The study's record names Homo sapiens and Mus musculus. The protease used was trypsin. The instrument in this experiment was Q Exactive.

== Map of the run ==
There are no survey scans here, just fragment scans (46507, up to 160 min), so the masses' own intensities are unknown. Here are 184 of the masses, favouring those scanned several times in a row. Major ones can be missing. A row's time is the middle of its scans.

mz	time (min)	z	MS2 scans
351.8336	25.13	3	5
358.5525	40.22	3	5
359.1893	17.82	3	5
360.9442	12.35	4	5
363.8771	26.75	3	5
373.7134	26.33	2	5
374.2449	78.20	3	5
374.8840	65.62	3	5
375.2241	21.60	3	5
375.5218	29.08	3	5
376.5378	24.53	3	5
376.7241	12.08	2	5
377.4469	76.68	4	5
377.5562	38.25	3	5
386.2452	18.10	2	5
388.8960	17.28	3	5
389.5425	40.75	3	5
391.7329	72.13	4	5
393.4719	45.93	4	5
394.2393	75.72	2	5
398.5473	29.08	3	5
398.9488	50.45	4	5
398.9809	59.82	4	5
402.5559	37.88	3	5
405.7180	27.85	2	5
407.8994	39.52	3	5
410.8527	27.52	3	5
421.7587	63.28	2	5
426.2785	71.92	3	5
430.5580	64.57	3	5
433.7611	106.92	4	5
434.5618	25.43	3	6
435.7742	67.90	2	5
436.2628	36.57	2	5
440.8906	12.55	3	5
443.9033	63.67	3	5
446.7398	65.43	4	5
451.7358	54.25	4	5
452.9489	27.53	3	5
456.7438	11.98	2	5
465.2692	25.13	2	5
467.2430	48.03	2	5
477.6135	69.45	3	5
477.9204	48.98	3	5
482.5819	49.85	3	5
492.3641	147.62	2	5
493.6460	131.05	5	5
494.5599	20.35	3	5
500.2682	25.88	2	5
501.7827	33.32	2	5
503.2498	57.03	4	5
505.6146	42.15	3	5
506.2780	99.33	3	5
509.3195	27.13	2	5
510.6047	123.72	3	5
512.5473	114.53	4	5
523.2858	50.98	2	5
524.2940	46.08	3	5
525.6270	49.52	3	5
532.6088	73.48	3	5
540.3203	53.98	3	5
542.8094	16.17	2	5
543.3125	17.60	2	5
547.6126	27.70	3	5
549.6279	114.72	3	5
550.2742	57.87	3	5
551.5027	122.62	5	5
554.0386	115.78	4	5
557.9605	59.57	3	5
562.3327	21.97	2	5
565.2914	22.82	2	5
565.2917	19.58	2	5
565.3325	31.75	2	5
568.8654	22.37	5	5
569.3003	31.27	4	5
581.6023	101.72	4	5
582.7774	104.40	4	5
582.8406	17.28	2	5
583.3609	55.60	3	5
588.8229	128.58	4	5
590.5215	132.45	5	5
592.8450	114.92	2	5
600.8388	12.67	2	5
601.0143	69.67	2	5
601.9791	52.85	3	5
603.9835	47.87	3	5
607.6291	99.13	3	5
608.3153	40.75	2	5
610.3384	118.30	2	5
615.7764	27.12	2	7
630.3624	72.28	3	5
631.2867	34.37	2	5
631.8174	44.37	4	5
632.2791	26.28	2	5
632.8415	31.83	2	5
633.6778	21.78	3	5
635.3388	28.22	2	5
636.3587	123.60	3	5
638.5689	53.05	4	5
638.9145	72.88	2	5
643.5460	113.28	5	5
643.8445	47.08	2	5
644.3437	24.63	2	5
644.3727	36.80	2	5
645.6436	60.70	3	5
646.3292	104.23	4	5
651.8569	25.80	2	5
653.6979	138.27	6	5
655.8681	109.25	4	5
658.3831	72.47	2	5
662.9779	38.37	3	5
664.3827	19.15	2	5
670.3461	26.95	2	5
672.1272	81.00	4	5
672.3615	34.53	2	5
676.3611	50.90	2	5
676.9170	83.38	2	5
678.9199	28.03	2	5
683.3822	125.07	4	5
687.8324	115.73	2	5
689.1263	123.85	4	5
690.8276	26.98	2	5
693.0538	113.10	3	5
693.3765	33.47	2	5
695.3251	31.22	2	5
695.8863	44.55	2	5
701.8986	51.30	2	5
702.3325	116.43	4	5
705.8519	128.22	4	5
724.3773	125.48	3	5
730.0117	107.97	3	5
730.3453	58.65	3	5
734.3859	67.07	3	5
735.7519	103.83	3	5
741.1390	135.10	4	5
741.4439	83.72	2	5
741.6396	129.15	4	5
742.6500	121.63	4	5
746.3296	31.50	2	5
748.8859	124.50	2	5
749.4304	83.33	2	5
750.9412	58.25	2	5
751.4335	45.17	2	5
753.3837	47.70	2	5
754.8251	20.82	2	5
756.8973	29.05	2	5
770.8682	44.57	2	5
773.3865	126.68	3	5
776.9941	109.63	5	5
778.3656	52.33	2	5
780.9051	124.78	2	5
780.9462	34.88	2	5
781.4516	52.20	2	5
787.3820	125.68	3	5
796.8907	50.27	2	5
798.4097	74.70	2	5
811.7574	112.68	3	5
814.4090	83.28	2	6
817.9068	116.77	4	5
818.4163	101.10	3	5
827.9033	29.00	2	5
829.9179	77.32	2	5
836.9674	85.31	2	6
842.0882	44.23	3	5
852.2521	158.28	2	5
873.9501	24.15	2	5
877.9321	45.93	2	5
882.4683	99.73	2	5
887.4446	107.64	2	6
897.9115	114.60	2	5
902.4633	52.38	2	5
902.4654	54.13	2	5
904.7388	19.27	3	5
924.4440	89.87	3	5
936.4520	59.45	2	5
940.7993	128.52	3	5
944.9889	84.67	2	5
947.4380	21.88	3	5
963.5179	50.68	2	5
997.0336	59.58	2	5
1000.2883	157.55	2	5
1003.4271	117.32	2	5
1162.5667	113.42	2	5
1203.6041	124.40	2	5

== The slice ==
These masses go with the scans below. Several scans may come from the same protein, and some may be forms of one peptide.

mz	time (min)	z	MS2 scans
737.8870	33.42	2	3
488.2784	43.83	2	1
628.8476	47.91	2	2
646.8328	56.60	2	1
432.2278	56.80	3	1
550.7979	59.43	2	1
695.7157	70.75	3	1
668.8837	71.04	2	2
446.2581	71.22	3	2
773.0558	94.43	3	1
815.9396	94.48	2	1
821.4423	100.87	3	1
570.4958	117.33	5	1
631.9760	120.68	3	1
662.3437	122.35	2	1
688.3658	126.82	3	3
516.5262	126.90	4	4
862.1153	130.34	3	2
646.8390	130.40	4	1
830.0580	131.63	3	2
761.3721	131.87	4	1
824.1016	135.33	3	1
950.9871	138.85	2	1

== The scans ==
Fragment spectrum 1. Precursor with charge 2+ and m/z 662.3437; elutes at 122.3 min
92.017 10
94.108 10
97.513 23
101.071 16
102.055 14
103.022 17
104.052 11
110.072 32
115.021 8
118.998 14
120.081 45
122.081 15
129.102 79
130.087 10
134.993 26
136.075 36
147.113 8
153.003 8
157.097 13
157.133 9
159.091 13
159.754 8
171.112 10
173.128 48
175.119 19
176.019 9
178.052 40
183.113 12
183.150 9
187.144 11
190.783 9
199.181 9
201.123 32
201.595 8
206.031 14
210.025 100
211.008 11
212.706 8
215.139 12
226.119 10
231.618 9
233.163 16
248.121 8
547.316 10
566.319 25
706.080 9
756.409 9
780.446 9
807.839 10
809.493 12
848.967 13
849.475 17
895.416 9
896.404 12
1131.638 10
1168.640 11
Putative IDs: unidentified

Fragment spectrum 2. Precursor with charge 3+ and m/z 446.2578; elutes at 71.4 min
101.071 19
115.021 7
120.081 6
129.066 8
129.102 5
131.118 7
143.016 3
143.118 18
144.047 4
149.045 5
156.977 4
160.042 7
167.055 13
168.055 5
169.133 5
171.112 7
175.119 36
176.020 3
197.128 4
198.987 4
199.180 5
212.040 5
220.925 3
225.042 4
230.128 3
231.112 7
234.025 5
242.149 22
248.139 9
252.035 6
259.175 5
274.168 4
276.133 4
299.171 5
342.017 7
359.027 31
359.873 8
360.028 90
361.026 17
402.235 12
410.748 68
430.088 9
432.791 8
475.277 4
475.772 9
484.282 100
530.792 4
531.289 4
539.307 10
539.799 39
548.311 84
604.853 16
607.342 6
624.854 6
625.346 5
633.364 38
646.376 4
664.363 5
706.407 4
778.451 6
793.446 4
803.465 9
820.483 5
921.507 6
Putative IDs:
1) AGLQFPVGRVHR 99%
Source protein: Histone H2A type 1-B/E (H2AC4, P04908) (or a close relative)
Fragment ions:
484.282  y8 2+
548.311  y9 2+
410.748  y7 2+
539.799  y9-NH3 2+
633.364  y11 2+
175.119  y1
242.149  b3
101.071  a2
143.118  GL-CO internal
604.853  y10 2+
402.235  y7-NH3 2+
803.465  y7-NH3
475.772  y8-NH3 2+
248.139  QF-CO internal
129.066  b2
171.112  GL internal
120.081  F immonium
607.342  y5-NH3
624.854  y11-NH3 2+
299.171  GLQ internal
820.483  y7
169.133  PV-CO internal
197.128  PV internal
646.376  PVGRVH internal
706.407  y6-NH3
276.133  QF internal

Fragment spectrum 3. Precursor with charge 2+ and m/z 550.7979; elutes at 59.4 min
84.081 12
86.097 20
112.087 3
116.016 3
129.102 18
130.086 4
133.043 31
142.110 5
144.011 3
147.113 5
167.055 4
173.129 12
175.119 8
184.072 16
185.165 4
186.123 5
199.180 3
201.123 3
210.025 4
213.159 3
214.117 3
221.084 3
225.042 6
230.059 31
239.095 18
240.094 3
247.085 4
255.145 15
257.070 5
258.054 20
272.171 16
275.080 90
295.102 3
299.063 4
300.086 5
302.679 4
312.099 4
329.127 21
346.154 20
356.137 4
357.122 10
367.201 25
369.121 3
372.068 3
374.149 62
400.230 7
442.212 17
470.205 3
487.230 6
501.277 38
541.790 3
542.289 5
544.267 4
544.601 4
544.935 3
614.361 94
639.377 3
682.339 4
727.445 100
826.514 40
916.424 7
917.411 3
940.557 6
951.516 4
Putative IDs:
1) C[Carbamidomethyl]NVIITQPR 99%
Source protein: ATP-dependent RNA helicase DHX30 (DHX30, Q7L2E3)
Fragment ions:
727.445  y6
614.361  y5
275.080  b2
374.149  b3
826.514  y7
501.277  y4
133.043  a1
86.097  L/I immonium
258.054  b2-NH3
346.154  a3
272.171  y2
255.145  y2-NH3
357.122  b3-NH3
175.119  y1
400.230  y3
940.557  y8
487.230  b4
186.123  NV-CO internal
542.289  precursor-NH3 2+
257.070  b2-H2O
185.165  VI-CO internal
356.137  b3-H2O
247.085  a2
541.790  precursor-H2O 2+
112.087  R-NH3 immonium
470.205  b4-NH3
213.159  VI internal
214.117  NV internal

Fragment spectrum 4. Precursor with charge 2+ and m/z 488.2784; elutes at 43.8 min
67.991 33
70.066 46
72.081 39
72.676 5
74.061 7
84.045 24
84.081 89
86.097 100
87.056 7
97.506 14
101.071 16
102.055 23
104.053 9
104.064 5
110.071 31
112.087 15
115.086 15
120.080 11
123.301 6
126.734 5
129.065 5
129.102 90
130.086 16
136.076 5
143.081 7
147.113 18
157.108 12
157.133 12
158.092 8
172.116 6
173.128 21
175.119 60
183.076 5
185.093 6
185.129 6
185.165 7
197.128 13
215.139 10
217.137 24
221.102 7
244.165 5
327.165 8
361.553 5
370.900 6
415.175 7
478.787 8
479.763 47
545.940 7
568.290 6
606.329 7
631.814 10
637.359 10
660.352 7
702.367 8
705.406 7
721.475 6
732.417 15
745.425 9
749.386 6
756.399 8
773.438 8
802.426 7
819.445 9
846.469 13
Putative IDs:
1) RNVGFQVR 90%
Source protein: ATP-dependent RNA helicase DHX30 (DHX30, Q7L2E3)
Fragment ions:
175.119  y1
479.763  precursor-NH3 2+
72.081  V immonium
84.045  Q-NH3 immonium
101.071  Q immonium
112.087  R-NH3 immonium
157.108  y1-H2O
120.080  F immonium
819.445  y7
702.367  b6
158.092  y1-NH3
802.426  y7-NH3
606.329  y5
87.056  N immonium
705.406  y6

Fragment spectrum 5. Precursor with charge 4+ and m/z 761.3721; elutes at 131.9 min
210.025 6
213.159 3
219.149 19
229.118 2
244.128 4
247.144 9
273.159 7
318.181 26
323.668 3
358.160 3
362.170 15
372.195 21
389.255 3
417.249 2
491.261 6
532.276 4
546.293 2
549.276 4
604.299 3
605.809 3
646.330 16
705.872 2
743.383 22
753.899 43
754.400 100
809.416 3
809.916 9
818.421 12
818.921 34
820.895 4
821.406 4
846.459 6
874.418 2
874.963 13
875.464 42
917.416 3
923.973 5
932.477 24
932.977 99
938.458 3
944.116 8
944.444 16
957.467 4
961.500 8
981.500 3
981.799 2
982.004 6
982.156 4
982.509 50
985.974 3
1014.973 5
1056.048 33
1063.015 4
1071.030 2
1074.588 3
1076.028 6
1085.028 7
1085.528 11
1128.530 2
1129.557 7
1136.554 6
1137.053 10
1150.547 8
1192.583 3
Putative IDs:
1) VLADRFGSPADSWWRPEPTMPPTSWR 90%
Source protein: ATP-dependent RNA helicase DHX30 (DHX30, Q7L2E3)
Fragment ions:
743.383  y6
372.195  y6 2+
646.330  y5
944.444  y24 3+ iso1
1085.528  b19 2+ iso1
944.116  y24 3+
1150.547  b20 2+
1085.028  b19 2+
1129.557  b11
1076.028  b19-H2O 2+
846.459  b8
1014.973  y16 2+
957.467  y15 2+
549.276  y4
820.895  y13 2+
985.974  b17 2+
213.159  b2
323.668  y5 2+
874.418  y7
981.799  y25 3+

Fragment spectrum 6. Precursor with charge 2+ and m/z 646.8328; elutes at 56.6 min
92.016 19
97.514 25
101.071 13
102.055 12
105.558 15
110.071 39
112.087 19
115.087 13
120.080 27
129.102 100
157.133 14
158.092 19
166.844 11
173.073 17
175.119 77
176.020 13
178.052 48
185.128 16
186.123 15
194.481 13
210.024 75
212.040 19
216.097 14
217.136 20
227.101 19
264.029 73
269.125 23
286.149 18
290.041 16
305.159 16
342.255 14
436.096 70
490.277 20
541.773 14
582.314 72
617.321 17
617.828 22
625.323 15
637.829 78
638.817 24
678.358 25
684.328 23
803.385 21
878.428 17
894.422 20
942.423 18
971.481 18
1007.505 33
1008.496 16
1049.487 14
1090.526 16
Putative IDs:
1) ERLSETSPAFR 99%
Source protein: tRNA (guanine(26)-N(2))-dimethyltransferase (TRMT1, Q9NXH9)
Fragment ions:
637.829  precursor-H2O 2+
175.119  y1
582.314  y10 2+
1007.505  y9
120.080  F immonium
678.358  y6
269.125  b2-NH3
803.385  b7
490.277  y4
894.422  y8
112.087  R-NH3 immonium
158.092  y1-NH3
286.149  b2
971.481  b9
305.159  y2-NH3
102.055  a1

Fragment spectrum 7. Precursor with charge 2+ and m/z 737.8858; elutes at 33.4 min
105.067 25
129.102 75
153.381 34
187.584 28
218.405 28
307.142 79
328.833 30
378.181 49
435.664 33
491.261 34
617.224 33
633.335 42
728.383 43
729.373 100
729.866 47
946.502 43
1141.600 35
Putative IDs:
1) KAEAENKAAALAC[Carbamidomethyl]K 90%
Source protein: ATP-dependent RNA helicase DHX30 (DHX30, Q7L2E3)
Fragment ions:
729.373  precursor-NH3 2+
307.142  y2
129.102  y1-H2O
378.181  y3
946.502  y9
633.335  y6
491.261  y4

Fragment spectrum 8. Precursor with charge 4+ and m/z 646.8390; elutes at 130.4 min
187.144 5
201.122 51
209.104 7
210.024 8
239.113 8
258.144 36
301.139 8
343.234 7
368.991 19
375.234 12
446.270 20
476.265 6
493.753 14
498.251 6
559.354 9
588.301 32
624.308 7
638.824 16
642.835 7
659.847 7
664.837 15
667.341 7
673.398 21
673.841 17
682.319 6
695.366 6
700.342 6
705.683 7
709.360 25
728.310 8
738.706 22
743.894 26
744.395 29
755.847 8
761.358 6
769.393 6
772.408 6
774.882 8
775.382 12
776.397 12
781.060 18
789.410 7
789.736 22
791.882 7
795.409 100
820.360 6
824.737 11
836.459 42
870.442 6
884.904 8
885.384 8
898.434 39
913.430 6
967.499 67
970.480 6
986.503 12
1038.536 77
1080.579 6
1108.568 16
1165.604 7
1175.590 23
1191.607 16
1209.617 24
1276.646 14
Putative IDs:
1) SLGLVDRNNEPLTHAMYNLASLR 99%
Source protein: ATP-dependent RNA helicase DHX30 (DHX30, Q7L2E3)
Fragment ions:
795.409  y21 3+
1038.536  y9
967.499  y8
201.122  b2
836.459  y7
258.144  b3
588.301  y10 2+
744.395  y13 2+ iso1
743.894  y13 2+
1175.590  y10
738.706  y19 3+
673.398  y6
446.270  y4
638.824  y11 2+
1276.646  y11
776.397  y20 3+
375.234  y3
559.354  y5
239.113  TH internal
667.341  y17 3+
209.104  HA internal
705.683  y18 3+
695.366  y12 2+

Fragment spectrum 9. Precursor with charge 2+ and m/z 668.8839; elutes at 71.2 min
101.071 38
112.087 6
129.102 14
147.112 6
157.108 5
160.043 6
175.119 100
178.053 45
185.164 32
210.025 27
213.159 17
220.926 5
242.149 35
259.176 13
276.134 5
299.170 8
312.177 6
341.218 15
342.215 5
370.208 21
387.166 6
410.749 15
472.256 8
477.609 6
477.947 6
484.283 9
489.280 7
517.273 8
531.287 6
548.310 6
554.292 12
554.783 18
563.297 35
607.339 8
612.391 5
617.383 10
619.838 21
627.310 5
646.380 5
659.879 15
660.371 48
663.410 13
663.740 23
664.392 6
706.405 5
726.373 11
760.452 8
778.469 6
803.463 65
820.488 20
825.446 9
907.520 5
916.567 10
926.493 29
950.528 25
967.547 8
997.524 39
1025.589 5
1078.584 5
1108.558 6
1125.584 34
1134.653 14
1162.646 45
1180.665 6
The same neutral mass as scan 2, at another charge and at about the same time. Shared peaks include scan 2's b3, y1, y7, y7 2+, y8 2+ and y9 2+.
Putative IDs:
1) AGLQFPVGRVHR 90%
Source protein: Histone H2A type 1-B/E (H2AC4, P04908) (or a close relative)
Fragment ions:
175.119  y1
803.463  y7-NH3
660.371  precursor-NH3 2+
1162.646  b11
101.071  a2
242.149  b3
950.528  y8-NH3
370.208  b4
820.488  y7
659.879  precursor-H2O 2+
410.749  y7 2+
1134.653  a11
484.283  y8 2+
607.339  y5-NH3
472.256  QFPV internal
299.170  GLQ internal
517.273  b5
489.280  a5
312.177  y2
548.310  y9 2+
112.087  R-NH3 immonium
276.134  QF internal
706.405  y6-NH3
342.215  a4
1078.584  y9-NH3
157.108  y1-H2O
646.380  PVGRVH internal
1025.589  b10

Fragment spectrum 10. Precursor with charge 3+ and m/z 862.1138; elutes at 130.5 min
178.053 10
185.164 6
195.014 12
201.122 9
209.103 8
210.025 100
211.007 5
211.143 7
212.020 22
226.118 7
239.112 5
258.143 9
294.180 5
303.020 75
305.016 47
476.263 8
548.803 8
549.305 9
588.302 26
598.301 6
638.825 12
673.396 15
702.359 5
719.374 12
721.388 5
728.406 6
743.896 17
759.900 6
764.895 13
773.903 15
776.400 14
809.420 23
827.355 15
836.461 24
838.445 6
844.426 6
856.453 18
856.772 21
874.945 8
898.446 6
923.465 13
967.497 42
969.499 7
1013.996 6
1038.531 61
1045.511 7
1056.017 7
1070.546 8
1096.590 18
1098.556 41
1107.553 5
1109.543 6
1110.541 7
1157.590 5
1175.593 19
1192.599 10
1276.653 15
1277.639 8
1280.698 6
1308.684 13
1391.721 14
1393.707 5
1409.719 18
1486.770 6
Same neutral mass as scan 8, in a different charge state and at about the same time. Shared peaks include scan 8's y8, y9, y10, y10 2+, y11, y11 2+, y13 2+ and y20 3+.
Putative IDs:
1) SLGLVDRNNEPLTHAMYNLASLR 99%
Source protein: ATP-dependent RNA helicase DHX30 (DHX30, Q7L2E3)
Fragment ions:
1038.531  y9
967.497  y8
1098.556  b10
588.302  y10 2+
836.461  y7
809.420  b15 2+
1175.593  y10
856.453  precursor-NH3 3+
1409.719  b13
743.896  y13 2+
673.396  y6
1276.653  y11
773.903  b14 2+
776.400  y20 3+
1391.721  b13-H2O
764.895  b14-H2O 2+
1308.684  b12
638.825  y11 2+
1192.599  y21 2+
258.143  b3
201.122  b2
476.263  b9-H2O 2+
209.103  HA internal
874.945  b16 2+
211.143  PL internal
969.499  b9
1280.698  a12
598.301  b11 2+
838.445  b8-NH3
1486.770  y13
239.112  TH internal
1157.590  y10-H2O
1107.553  y19 2+

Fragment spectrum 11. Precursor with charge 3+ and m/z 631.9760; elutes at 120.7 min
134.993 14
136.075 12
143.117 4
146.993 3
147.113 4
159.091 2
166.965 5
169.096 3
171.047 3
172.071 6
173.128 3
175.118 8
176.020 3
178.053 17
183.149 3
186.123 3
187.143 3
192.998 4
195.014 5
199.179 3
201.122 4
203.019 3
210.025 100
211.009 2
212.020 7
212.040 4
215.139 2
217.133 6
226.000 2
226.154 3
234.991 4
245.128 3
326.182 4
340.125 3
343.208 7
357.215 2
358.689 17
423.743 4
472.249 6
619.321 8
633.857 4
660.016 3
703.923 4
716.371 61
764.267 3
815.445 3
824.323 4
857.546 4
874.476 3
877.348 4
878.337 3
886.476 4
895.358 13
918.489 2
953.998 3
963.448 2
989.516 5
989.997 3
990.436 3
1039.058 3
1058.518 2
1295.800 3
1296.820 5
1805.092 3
Putative IDs:
1) LSYC[Carbamidomethyl]GGGEALAVPFEPAR 99%
Source protein: UPF0598 protein C8orf82 (C8orf82, Q6P1X6)
Fragment ions:
716.371  y6
358.689  y6 2+
895.358  b9
136.075  Y immonium
175.118  y1
619.321  y5
343.208  y3
472.249  y4
172.071  GGG internal
877.348  b9-H2O
201.122  b2
824.323  b8
886.476  y8
326.182  y3-NH3
990.436  b10-H2O
173.128  a2
815.445  y7

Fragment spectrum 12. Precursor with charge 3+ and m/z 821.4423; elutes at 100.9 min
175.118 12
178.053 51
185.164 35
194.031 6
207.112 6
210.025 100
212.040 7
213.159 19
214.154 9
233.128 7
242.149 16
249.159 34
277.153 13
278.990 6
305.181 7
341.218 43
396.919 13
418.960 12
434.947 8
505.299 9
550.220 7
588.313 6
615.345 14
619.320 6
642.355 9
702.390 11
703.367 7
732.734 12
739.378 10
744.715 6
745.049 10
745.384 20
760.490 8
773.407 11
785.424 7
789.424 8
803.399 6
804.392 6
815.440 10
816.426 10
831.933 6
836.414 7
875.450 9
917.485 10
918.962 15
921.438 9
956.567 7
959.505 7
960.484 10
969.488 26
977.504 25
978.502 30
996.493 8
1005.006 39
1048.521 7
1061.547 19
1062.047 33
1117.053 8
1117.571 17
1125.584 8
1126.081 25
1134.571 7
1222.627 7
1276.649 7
Putative IDs:
1) VIQIATSSSTAKNLMQFHTVGTK 99%
Source protein: ATP-dependent RNA helicase DHX30 (DHX30, Q7L2E3)
Fragment ions:
341.218  b3
1005.006  y19 2+
185.164  a2
1062.047  y20 2+ iso1
969.488  y18 2+
1061.547  y20 2+
213.159  b2
918.962  y17 2+
917.485  y8
960.484  y18-H2O 2+
815.440  precursor-H2O 3+
875.450  y16 2+
642.355  y6
505.299  y5
996.493  y19-NH3 2+
789.424  y7
1125.584  y21 2+
1048.521  y9
305.181  y3
831.933  y15 2+

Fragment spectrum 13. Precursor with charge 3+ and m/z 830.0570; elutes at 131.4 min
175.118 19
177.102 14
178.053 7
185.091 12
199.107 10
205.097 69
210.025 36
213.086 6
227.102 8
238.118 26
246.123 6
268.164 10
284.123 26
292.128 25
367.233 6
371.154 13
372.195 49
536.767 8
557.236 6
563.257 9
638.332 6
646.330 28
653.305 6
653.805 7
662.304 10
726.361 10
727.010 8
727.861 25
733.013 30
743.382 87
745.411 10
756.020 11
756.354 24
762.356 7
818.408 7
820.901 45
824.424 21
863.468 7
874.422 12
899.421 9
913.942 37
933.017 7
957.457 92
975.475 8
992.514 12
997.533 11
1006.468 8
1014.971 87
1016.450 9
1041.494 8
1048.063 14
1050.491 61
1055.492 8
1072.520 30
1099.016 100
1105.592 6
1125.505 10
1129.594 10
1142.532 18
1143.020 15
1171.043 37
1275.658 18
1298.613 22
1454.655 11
Compared with scan 5, this peptide measures about 554.31 Da lighter. Recurring here: that scan's y5, y6, y6 2+, y7, y13 2+, y15 2+ and y16 2+.
Putative IDs:
1) FGSPADSWWRPEPTMPPTSWR 99%
Source protein: ATP-dependent RNA helicase DHX30 (DHX30, Q7L2E3)
Fragment ions:
1099.016  y18 2+
957.457  y15 2+
1014.971  y16 2+
743.382  y6
205.097  b2
1050.491  y17 2+
372.195  y6 2+
820.901  y13 2+
913.942  y14 2+
1171.043  y20 2+
1072.520  y9
733.013  y18 3+
646.330  y5
284.123  PAD internal
292.128  b3
727.861  y12 2+
1298.613  y11
175.118  y1
1142.532  y19 2+
177.102  a2
371.154  SPAD internal
185.091  SP internal
874.422  y7
199.107  PT internal
726.361  y6-NH3
1055.492  y9-NH3
975.475  y8
227.102  PE internal
536.767  y9 2+
557.236  b6-H2O

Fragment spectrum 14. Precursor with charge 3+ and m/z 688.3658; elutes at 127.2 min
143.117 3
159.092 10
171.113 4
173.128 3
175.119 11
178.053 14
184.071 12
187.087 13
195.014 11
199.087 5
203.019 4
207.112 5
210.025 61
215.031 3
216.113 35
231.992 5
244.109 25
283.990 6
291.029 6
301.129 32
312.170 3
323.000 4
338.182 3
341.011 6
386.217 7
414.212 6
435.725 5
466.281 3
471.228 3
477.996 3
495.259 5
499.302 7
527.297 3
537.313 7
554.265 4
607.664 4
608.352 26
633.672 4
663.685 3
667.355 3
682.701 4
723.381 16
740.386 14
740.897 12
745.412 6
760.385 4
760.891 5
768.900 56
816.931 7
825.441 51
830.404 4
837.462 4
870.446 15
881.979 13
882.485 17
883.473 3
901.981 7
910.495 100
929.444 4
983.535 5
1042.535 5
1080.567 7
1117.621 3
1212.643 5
Putative IDs:
1) GWGLLGPRNELFDAAKYR 99%
Source protein: ATP-dependent RNA helicase DHX30 (DHX30, Q7L2E3)
Fragment ions:
910.495  y16 2+
768.900  y13 2+
825.441  y14 2+
216.113  a2
301.129  b3
608.352  y5
244.109  b2
882.485  y15 2+ iso1
723.381  y6
870.446  y7
740.386  y12 2+
881.979  y15 2+
175.119  y1
159.092  W immonium
1080.567  b10
386.217  a4
537.313  y4
816.931  y14-NH3 2+
901.981  y16-NH3 2+
499.302  a5
414.212  b4
983.535  y8
435.725  y7 2+
760.891  y13-NH3 2+ iso1
837.462  b8
760.385  y13-NH3 2+
171.113  GL internal
466.281  y3
143.117  GL-CO internal
338.182  y2
527.297  b5

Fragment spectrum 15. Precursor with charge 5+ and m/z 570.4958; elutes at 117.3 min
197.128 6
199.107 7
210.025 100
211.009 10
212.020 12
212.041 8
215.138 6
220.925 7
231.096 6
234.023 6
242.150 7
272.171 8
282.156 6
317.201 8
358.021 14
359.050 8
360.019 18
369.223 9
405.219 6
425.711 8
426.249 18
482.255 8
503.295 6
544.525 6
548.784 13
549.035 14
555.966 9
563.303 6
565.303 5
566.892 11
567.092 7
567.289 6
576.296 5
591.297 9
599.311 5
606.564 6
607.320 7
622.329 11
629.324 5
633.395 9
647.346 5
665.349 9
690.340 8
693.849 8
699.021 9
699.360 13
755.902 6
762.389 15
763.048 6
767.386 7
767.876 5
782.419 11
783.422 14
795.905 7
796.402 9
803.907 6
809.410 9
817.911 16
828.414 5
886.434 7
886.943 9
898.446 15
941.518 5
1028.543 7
Putative IDs:
1) NFLRC[Carbamidomethyl]EDRPVVFTHLLTADHGPPR selected as M+1 90%
Source protein: UPF0598 protein C8orf82 (C8orf82, Q6P1X6)
Fragment ions:
426.249  y4
817.911  b13 2+
762.389  b19 3+
566.892  precursor-NH3 5+
886.943  b14 2+ iso1
369.223  y3
591.297  b14 3+
482.255  y9 2+
272.171  y2
693.849  b11 2+
425.711  y8 2+
567.092  precursor-NH3 5+ iso1
607.320  y11 2+
767.386  b12 2+
886.434  b14 2+
282.156  y5 2+
563.303  y5
567.289  precursor-NH3 5+ iso2
405.219  y11 3+

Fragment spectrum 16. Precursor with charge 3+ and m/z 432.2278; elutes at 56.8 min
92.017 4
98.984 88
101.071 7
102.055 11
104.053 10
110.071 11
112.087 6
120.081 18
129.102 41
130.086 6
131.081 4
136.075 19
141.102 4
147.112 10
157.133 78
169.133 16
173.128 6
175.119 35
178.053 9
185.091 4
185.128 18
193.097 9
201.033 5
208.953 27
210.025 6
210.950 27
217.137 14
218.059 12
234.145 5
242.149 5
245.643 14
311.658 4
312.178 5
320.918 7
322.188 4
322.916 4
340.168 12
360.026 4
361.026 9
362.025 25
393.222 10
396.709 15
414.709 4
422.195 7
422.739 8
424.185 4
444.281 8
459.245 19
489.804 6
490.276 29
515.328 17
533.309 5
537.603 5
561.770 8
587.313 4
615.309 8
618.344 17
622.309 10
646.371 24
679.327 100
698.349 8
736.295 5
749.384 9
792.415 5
Putative IDs:
1) ERLSETSPAFR selected as M+2 70%
Source protein: tRNA (guanine(26)-N(2))-dimethyltransferase (TRMT1, Q9NXH9), if the peptide is right
Fragment ions:
175.119  y1
490.276  y4
120.081  F immonium
245.643  y4 2+
102.055  a1
393.222  y3
615.309  b5
698.349  b6-H2O
112.087  R-NH3 immonium
322.188  y2
587.313  a5

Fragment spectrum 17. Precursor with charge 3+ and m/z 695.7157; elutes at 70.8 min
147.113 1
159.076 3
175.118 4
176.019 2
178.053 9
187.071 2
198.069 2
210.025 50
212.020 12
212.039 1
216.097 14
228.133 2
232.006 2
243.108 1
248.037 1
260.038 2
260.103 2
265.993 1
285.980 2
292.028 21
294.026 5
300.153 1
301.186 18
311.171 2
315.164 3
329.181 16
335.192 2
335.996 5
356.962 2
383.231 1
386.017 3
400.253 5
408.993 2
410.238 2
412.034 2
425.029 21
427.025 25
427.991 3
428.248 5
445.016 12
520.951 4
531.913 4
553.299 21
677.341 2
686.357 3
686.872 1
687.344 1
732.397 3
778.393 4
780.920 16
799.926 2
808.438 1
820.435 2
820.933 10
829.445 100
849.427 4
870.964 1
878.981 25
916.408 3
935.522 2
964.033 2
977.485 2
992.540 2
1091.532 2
Putative IDs:
1) TGGIVPPAAQQLHRENIQR 90%
Source protein: tRNA N6-adenosine threonylcarbamoyltransferase, mitochondrial (OSGEPL1, Q9H4B0)
Fragment ions:
829.445  y14 2+
878.981  y15 2+
301.186  a4
329.181  b4
780.920  y13 2+
216.097  b3
820.933  y14-NH3 2+
428.248  b5
400.253  a5
175.118  y1
159.076  b2
732.397  y12 2+
964.033  y17 2+
820.435  y14-H2O 2+
935.522  y16 2+
228.133  NI internal
311.171  b4-H2O
410.238  b5-H2O
992.540  y18 2+

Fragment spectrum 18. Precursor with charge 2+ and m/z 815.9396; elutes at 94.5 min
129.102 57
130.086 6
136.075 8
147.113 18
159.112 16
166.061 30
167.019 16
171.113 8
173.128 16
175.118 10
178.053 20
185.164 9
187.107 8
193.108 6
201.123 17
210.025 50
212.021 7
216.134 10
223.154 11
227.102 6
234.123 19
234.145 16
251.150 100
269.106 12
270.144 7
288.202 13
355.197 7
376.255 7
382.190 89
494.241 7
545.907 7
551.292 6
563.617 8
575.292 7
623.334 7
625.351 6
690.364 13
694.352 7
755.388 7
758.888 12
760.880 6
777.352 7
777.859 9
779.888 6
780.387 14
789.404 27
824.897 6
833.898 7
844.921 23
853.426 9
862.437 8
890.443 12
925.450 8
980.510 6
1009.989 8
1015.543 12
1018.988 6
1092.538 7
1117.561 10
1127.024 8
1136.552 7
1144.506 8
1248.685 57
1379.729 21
Putative IDs:
1) IHMPEKTAVEFLSK selected as M+1 90%
Source protein: ATP-dependent RNA helicase DHX30 (DHX30, Q7L2E3)
Fragment ions:
251.150  b2
382.190  b3
1248.685  y11
129.102  y1-H2O
1379.729  y12
147.113  y1
234.145  y2
690.364  y12 2+
758.888  y13 2+
890.443  b8-H2O
223.154  a2
216.134  y2-H2O
355.197  PEK internal
623.334  y5
130.086  y1-NH3

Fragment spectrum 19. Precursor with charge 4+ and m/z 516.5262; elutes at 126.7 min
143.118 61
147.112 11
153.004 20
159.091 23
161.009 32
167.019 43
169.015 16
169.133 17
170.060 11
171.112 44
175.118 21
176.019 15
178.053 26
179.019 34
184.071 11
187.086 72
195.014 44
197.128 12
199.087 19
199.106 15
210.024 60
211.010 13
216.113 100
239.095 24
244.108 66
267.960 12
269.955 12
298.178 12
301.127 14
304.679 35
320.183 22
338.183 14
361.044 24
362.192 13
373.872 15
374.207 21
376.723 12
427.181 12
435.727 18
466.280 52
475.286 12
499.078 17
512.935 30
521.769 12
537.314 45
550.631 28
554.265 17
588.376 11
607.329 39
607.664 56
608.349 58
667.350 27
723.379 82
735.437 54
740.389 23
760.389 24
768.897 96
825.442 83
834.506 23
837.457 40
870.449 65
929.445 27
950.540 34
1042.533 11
The same neutral mass as scan 14, at another charge and at about the same time. Shared peaks include scan 14's y4, y5, y6, y7, y7 2+, y12 2+, y13 2+ and y14 2+.
Putative IDs:
1) GWGLLGPRNELFDAAKYR 99%
Source protein: ATP-dependent RNA helicase DHX30 (DHX30, Q7L2E3)
Fragment ions:
216.113  a2
768.897  y13 2+
825.442  y14 2+
723.379  y6
244.108  b2
870.449  y7
143.118  GL-CO internal
608.349  y5
607.664  y16 3+ iso1
466.280  y3
537.314  y4
171.112  GL internal
607.329  y16 3+
304.679  y5 2+
512.935  y13 3+
550.631  y14 3+
760.389  y13-NH3 2+
740.389  y12 2+
159.091  W immonium
175.118  y1
435.727  y7 2+
301.127  b3
338.183  y2
362.192  y6 2+

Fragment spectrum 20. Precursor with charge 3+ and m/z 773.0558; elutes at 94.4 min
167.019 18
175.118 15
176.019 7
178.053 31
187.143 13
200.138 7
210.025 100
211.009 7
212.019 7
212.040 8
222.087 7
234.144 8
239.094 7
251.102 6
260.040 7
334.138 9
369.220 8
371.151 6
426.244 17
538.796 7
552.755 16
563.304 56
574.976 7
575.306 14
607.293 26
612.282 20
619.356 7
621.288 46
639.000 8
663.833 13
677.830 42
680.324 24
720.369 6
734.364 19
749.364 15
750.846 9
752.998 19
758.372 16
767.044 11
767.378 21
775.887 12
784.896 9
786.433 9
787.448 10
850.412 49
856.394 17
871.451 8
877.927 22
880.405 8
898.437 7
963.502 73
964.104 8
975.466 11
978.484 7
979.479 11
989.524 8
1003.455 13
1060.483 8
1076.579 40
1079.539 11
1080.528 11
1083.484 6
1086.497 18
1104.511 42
Putative IDs:
1) C[Carbamidomethyl]EDRPVVFTHLLTADHGPPR 99%
Source protein: UPF0598 protein C8orf82 (C8orf82, Q6P1X6)
Fragment ions:
963.502  y9
563.304  y5
850.412  y8
621.288  b10 2+
1104.511  b9
677.830  b11 2+
1076.579  y10
877.927  b15 2+
767.378  precursor-NH3 3+
612.282  b10-H2O 2+
734.364  b12 2+
1086.497  b9-H2O
856.394  b7
426.244  y4
552.755  b9 2+
749.364  y7
175.118  y1
1003.455  b8
775.887  b13-H2O 2+
767.044  precursor-H2O 3+
975.466  a8
784.896  b13 2+
369.220  y3
538.796  y10 2+

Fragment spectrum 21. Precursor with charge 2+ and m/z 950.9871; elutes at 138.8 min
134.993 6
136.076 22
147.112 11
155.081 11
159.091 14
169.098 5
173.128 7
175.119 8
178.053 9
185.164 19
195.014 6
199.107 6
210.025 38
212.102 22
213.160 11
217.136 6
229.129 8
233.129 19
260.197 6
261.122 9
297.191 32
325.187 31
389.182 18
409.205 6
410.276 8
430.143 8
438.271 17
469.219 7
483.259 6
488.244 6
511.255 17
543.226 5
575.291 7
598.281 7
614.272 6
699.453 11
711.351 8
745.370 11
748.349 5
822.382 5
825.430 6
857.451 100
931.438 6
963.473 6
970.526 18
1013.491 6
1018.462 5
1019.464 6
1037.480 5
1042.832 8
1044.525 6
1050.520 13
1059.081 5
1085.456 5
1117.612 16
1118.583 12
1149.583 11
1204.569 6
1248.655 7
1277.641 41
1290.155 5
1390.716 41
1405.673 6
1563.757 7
Putative IDs:
1) GEPGGILC[Carbamidomethyl]FLPGWQEIK 90%
Source protein: ATP-dependent RNA helicase DHX30 (DHX30, Q7L2E3)
Fragment ions:
857.451  y7
1277.641  y10
1390.716  y11
325.187  PGGI internal
212.102  PGG internal
970.526  y8
438.271  PGGIL internal
511.255  b6
1117.612  y9
159.091  W immonium
147.112  y1
711.351  PGWQEI internal
469.219  PGWQ internal
931.438  b9
260.197  y2
483.259  a6
1044.525  b10

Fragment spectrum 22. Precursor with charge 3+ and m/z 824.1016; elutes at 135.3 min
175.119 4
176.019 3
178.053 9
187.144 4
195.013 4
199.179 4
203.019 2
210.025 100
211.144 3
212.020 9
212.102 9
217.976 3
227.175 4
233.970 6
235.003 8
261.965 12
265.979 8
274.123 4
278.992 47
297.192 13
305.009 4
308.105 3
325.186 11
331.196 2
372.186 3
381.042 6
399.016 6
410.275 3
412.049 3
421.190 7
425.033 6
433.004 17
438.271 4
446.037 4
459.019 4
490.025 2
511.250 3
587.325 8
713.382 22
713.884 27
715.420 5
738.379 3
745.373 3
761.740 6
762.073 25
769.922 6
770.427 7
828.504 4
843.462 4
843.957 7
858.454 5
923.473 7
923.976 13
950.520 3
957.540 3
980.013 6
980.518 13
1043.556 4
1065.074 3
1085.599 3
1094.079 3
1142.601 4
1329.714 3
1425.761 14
Putative IDs:
1) GEPGGILC[Carbamidomethyl]FLPGWQEIKGVQQR selected as M+1 90%
Source protein: ATP-dependent RNA helicase DHX30 (DHX30, Q7L2E3)
Fragment ions:
713.884  y12 2+ iso1
762.073  y20 3+ iso1
713.382  y12 2+
1425.761  y12
923.976  y15 2+ iso1
980.518  y16 2+ iso1
587.325  y5
923.473  y15 2+
770.427  y13 2+ iso1
843.957  y14 2+ iso1
980.013  y16 2+
761.740  y20 3+
769.922  y13 2+
715.420  y6
843.462  y14 2+
175.119  y1
828.504  y7
511.250  b6
957.540  y8
1065.074  y18 2+
1085.599  y9

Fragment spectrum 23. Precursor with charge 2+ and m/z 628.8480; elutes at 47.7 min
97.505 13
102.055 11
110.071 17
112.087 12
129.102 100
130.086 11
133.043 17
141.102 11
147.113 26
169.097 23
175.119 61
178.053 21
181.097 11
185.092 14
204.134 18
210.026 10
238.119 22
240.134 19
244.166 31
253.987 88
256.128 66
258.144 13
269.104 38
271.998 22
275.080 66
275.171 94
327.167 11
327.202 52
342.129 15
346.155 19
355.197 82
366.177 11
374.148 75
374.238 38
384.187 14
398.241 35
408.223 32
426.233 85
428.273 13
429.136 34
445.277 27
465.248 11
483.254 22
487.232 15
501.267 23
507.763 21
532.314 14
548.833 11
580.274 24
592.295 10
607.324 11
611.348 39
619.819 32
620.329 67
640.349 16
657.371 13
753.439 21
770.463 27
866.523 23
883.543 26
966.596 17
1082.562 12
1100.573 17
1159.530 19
Compared with scan 3, this peptide measures about 156.10 Da heavier. Shared peaks include that scan's b2, b3, b4 and y1. Moved by the same mass: scan 3's y2 to 428.273 (y3 here), y4 to 657.371 (y5 here), y5 to 770.463 (y6 here), y6 to 883.543 (y7 here).
Putative IDs:
1) C[Carbamidomethyl]NVIITQPRR 99%
Source protein: ATP-dependent RNA helicase DHX30 (DHX30, Q7L2E3)
Fragment ions:
374.148  b3
620.329  precursor-NH3 2+
275.080  b2
175.119  y1
327.202  NVI internal
770.463  y6
883.543  y7
866.523  y7-NH3
753.439  y6-NH3
346.155  a3
133.043  a1
640.349  y5-NH3
487.232  b4
657.371  y5
428.273  y3
112.087  R-NH3 immonium
1082.562  b9
548.833  y9 2+
327.167  TQP internal

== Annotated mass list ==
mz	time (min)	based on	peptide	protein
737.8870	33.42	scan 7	KAEAENKAAALAC[Carbamidomethyl]K	DHX30
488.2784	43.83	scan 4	RNVGFQVR	DHX30
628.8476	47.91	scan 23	C[Carbamidomethyl]NVIITQPRR	DHX30
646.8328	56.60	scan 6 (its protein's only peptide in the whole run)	ERLSETSPAFR	TRMT1 (rests on one peptide)
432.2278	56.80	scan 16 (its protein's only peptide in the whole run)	ERLSETSPAFR selected as M+2 (uncertain)	TRMT1, if the peptide is right (rests on one peptide)
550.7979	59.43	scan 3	C[Carbamidomethyl]NVIITQPR	DHX30
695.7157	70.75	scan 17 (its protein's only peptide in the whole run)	TGGIVPPAAQQLHRENIQR	OSGEPL1 (rests on one peptide)
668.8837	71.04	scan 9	AGLQFPVGRVHR	H2AC4 (or a close relative)
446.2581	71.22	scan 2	AGLQFPVGRVHR	H2AC4 (or a close relative)
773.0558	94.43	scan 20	C[Carbamidomethyl]EDRPVVFTHLLTADHGPPR	C8orf82
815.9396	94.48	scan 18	IHMPEKTAVEFLSK selected as M+1	DHX30
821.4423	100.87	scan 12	VIQIATSSSTAKNLMQFHTVGTK	DHX30
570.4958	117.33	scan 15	NFLRC[Carbamidomethyl]EDRPVVFTHLLTADHGPPR selected as M+1	C8orf82
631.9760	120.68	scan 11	LSYC[Carbamidomethyl]GGGEALAVPFEPAR	C8orf82
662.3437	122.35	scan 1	unassigned	-
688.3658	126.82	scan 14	GWGLLGPRNELFDAAKYR	DHX30
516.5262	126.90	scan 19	GWGLLGPRNELFDAAKYR	DHX30
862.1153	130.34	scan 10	SLGLVDRNNEPLTHAMYNLASLR	DHX30
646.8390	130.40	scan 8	SLGLVDRNNEPLTHAMYNLASLR	DHX30
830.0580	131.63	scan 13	FGSPADSWWRPEPTMPPTSWR	DHX30
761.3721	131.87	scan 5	VLADRFGSPADSWWRPEPTMPPTSWR	DHX30
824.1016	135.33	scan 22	GEPGGILC[Carbamidomethyl]FLPGWQEIKGVQQR selected as M+1	DHX30
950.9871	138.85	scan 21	GEPGGILC[Carbamidomethyl]FLPGWQEIK	DHX30

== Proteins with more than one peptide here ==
- Scans 3, 4, 5, 7, 8, 10, 12, 13, 14, 18, 19, 21, 22 and 23: 12 peptides of ATP-dependent RNA helicase DHX30 (DHX30, Q7L2E3). These scans cover residues 123-166, 252-274, 297-310, 314-336, 484-493, 513-520, 666-687 and 825-838 of its 1194 residues.
- Scans 11, 15 and 20: 3 peptides of UPF0598 protein C8orf82 (C8orf82, Q6P1X6). These scans cover residues 103-144 of its 216 residues.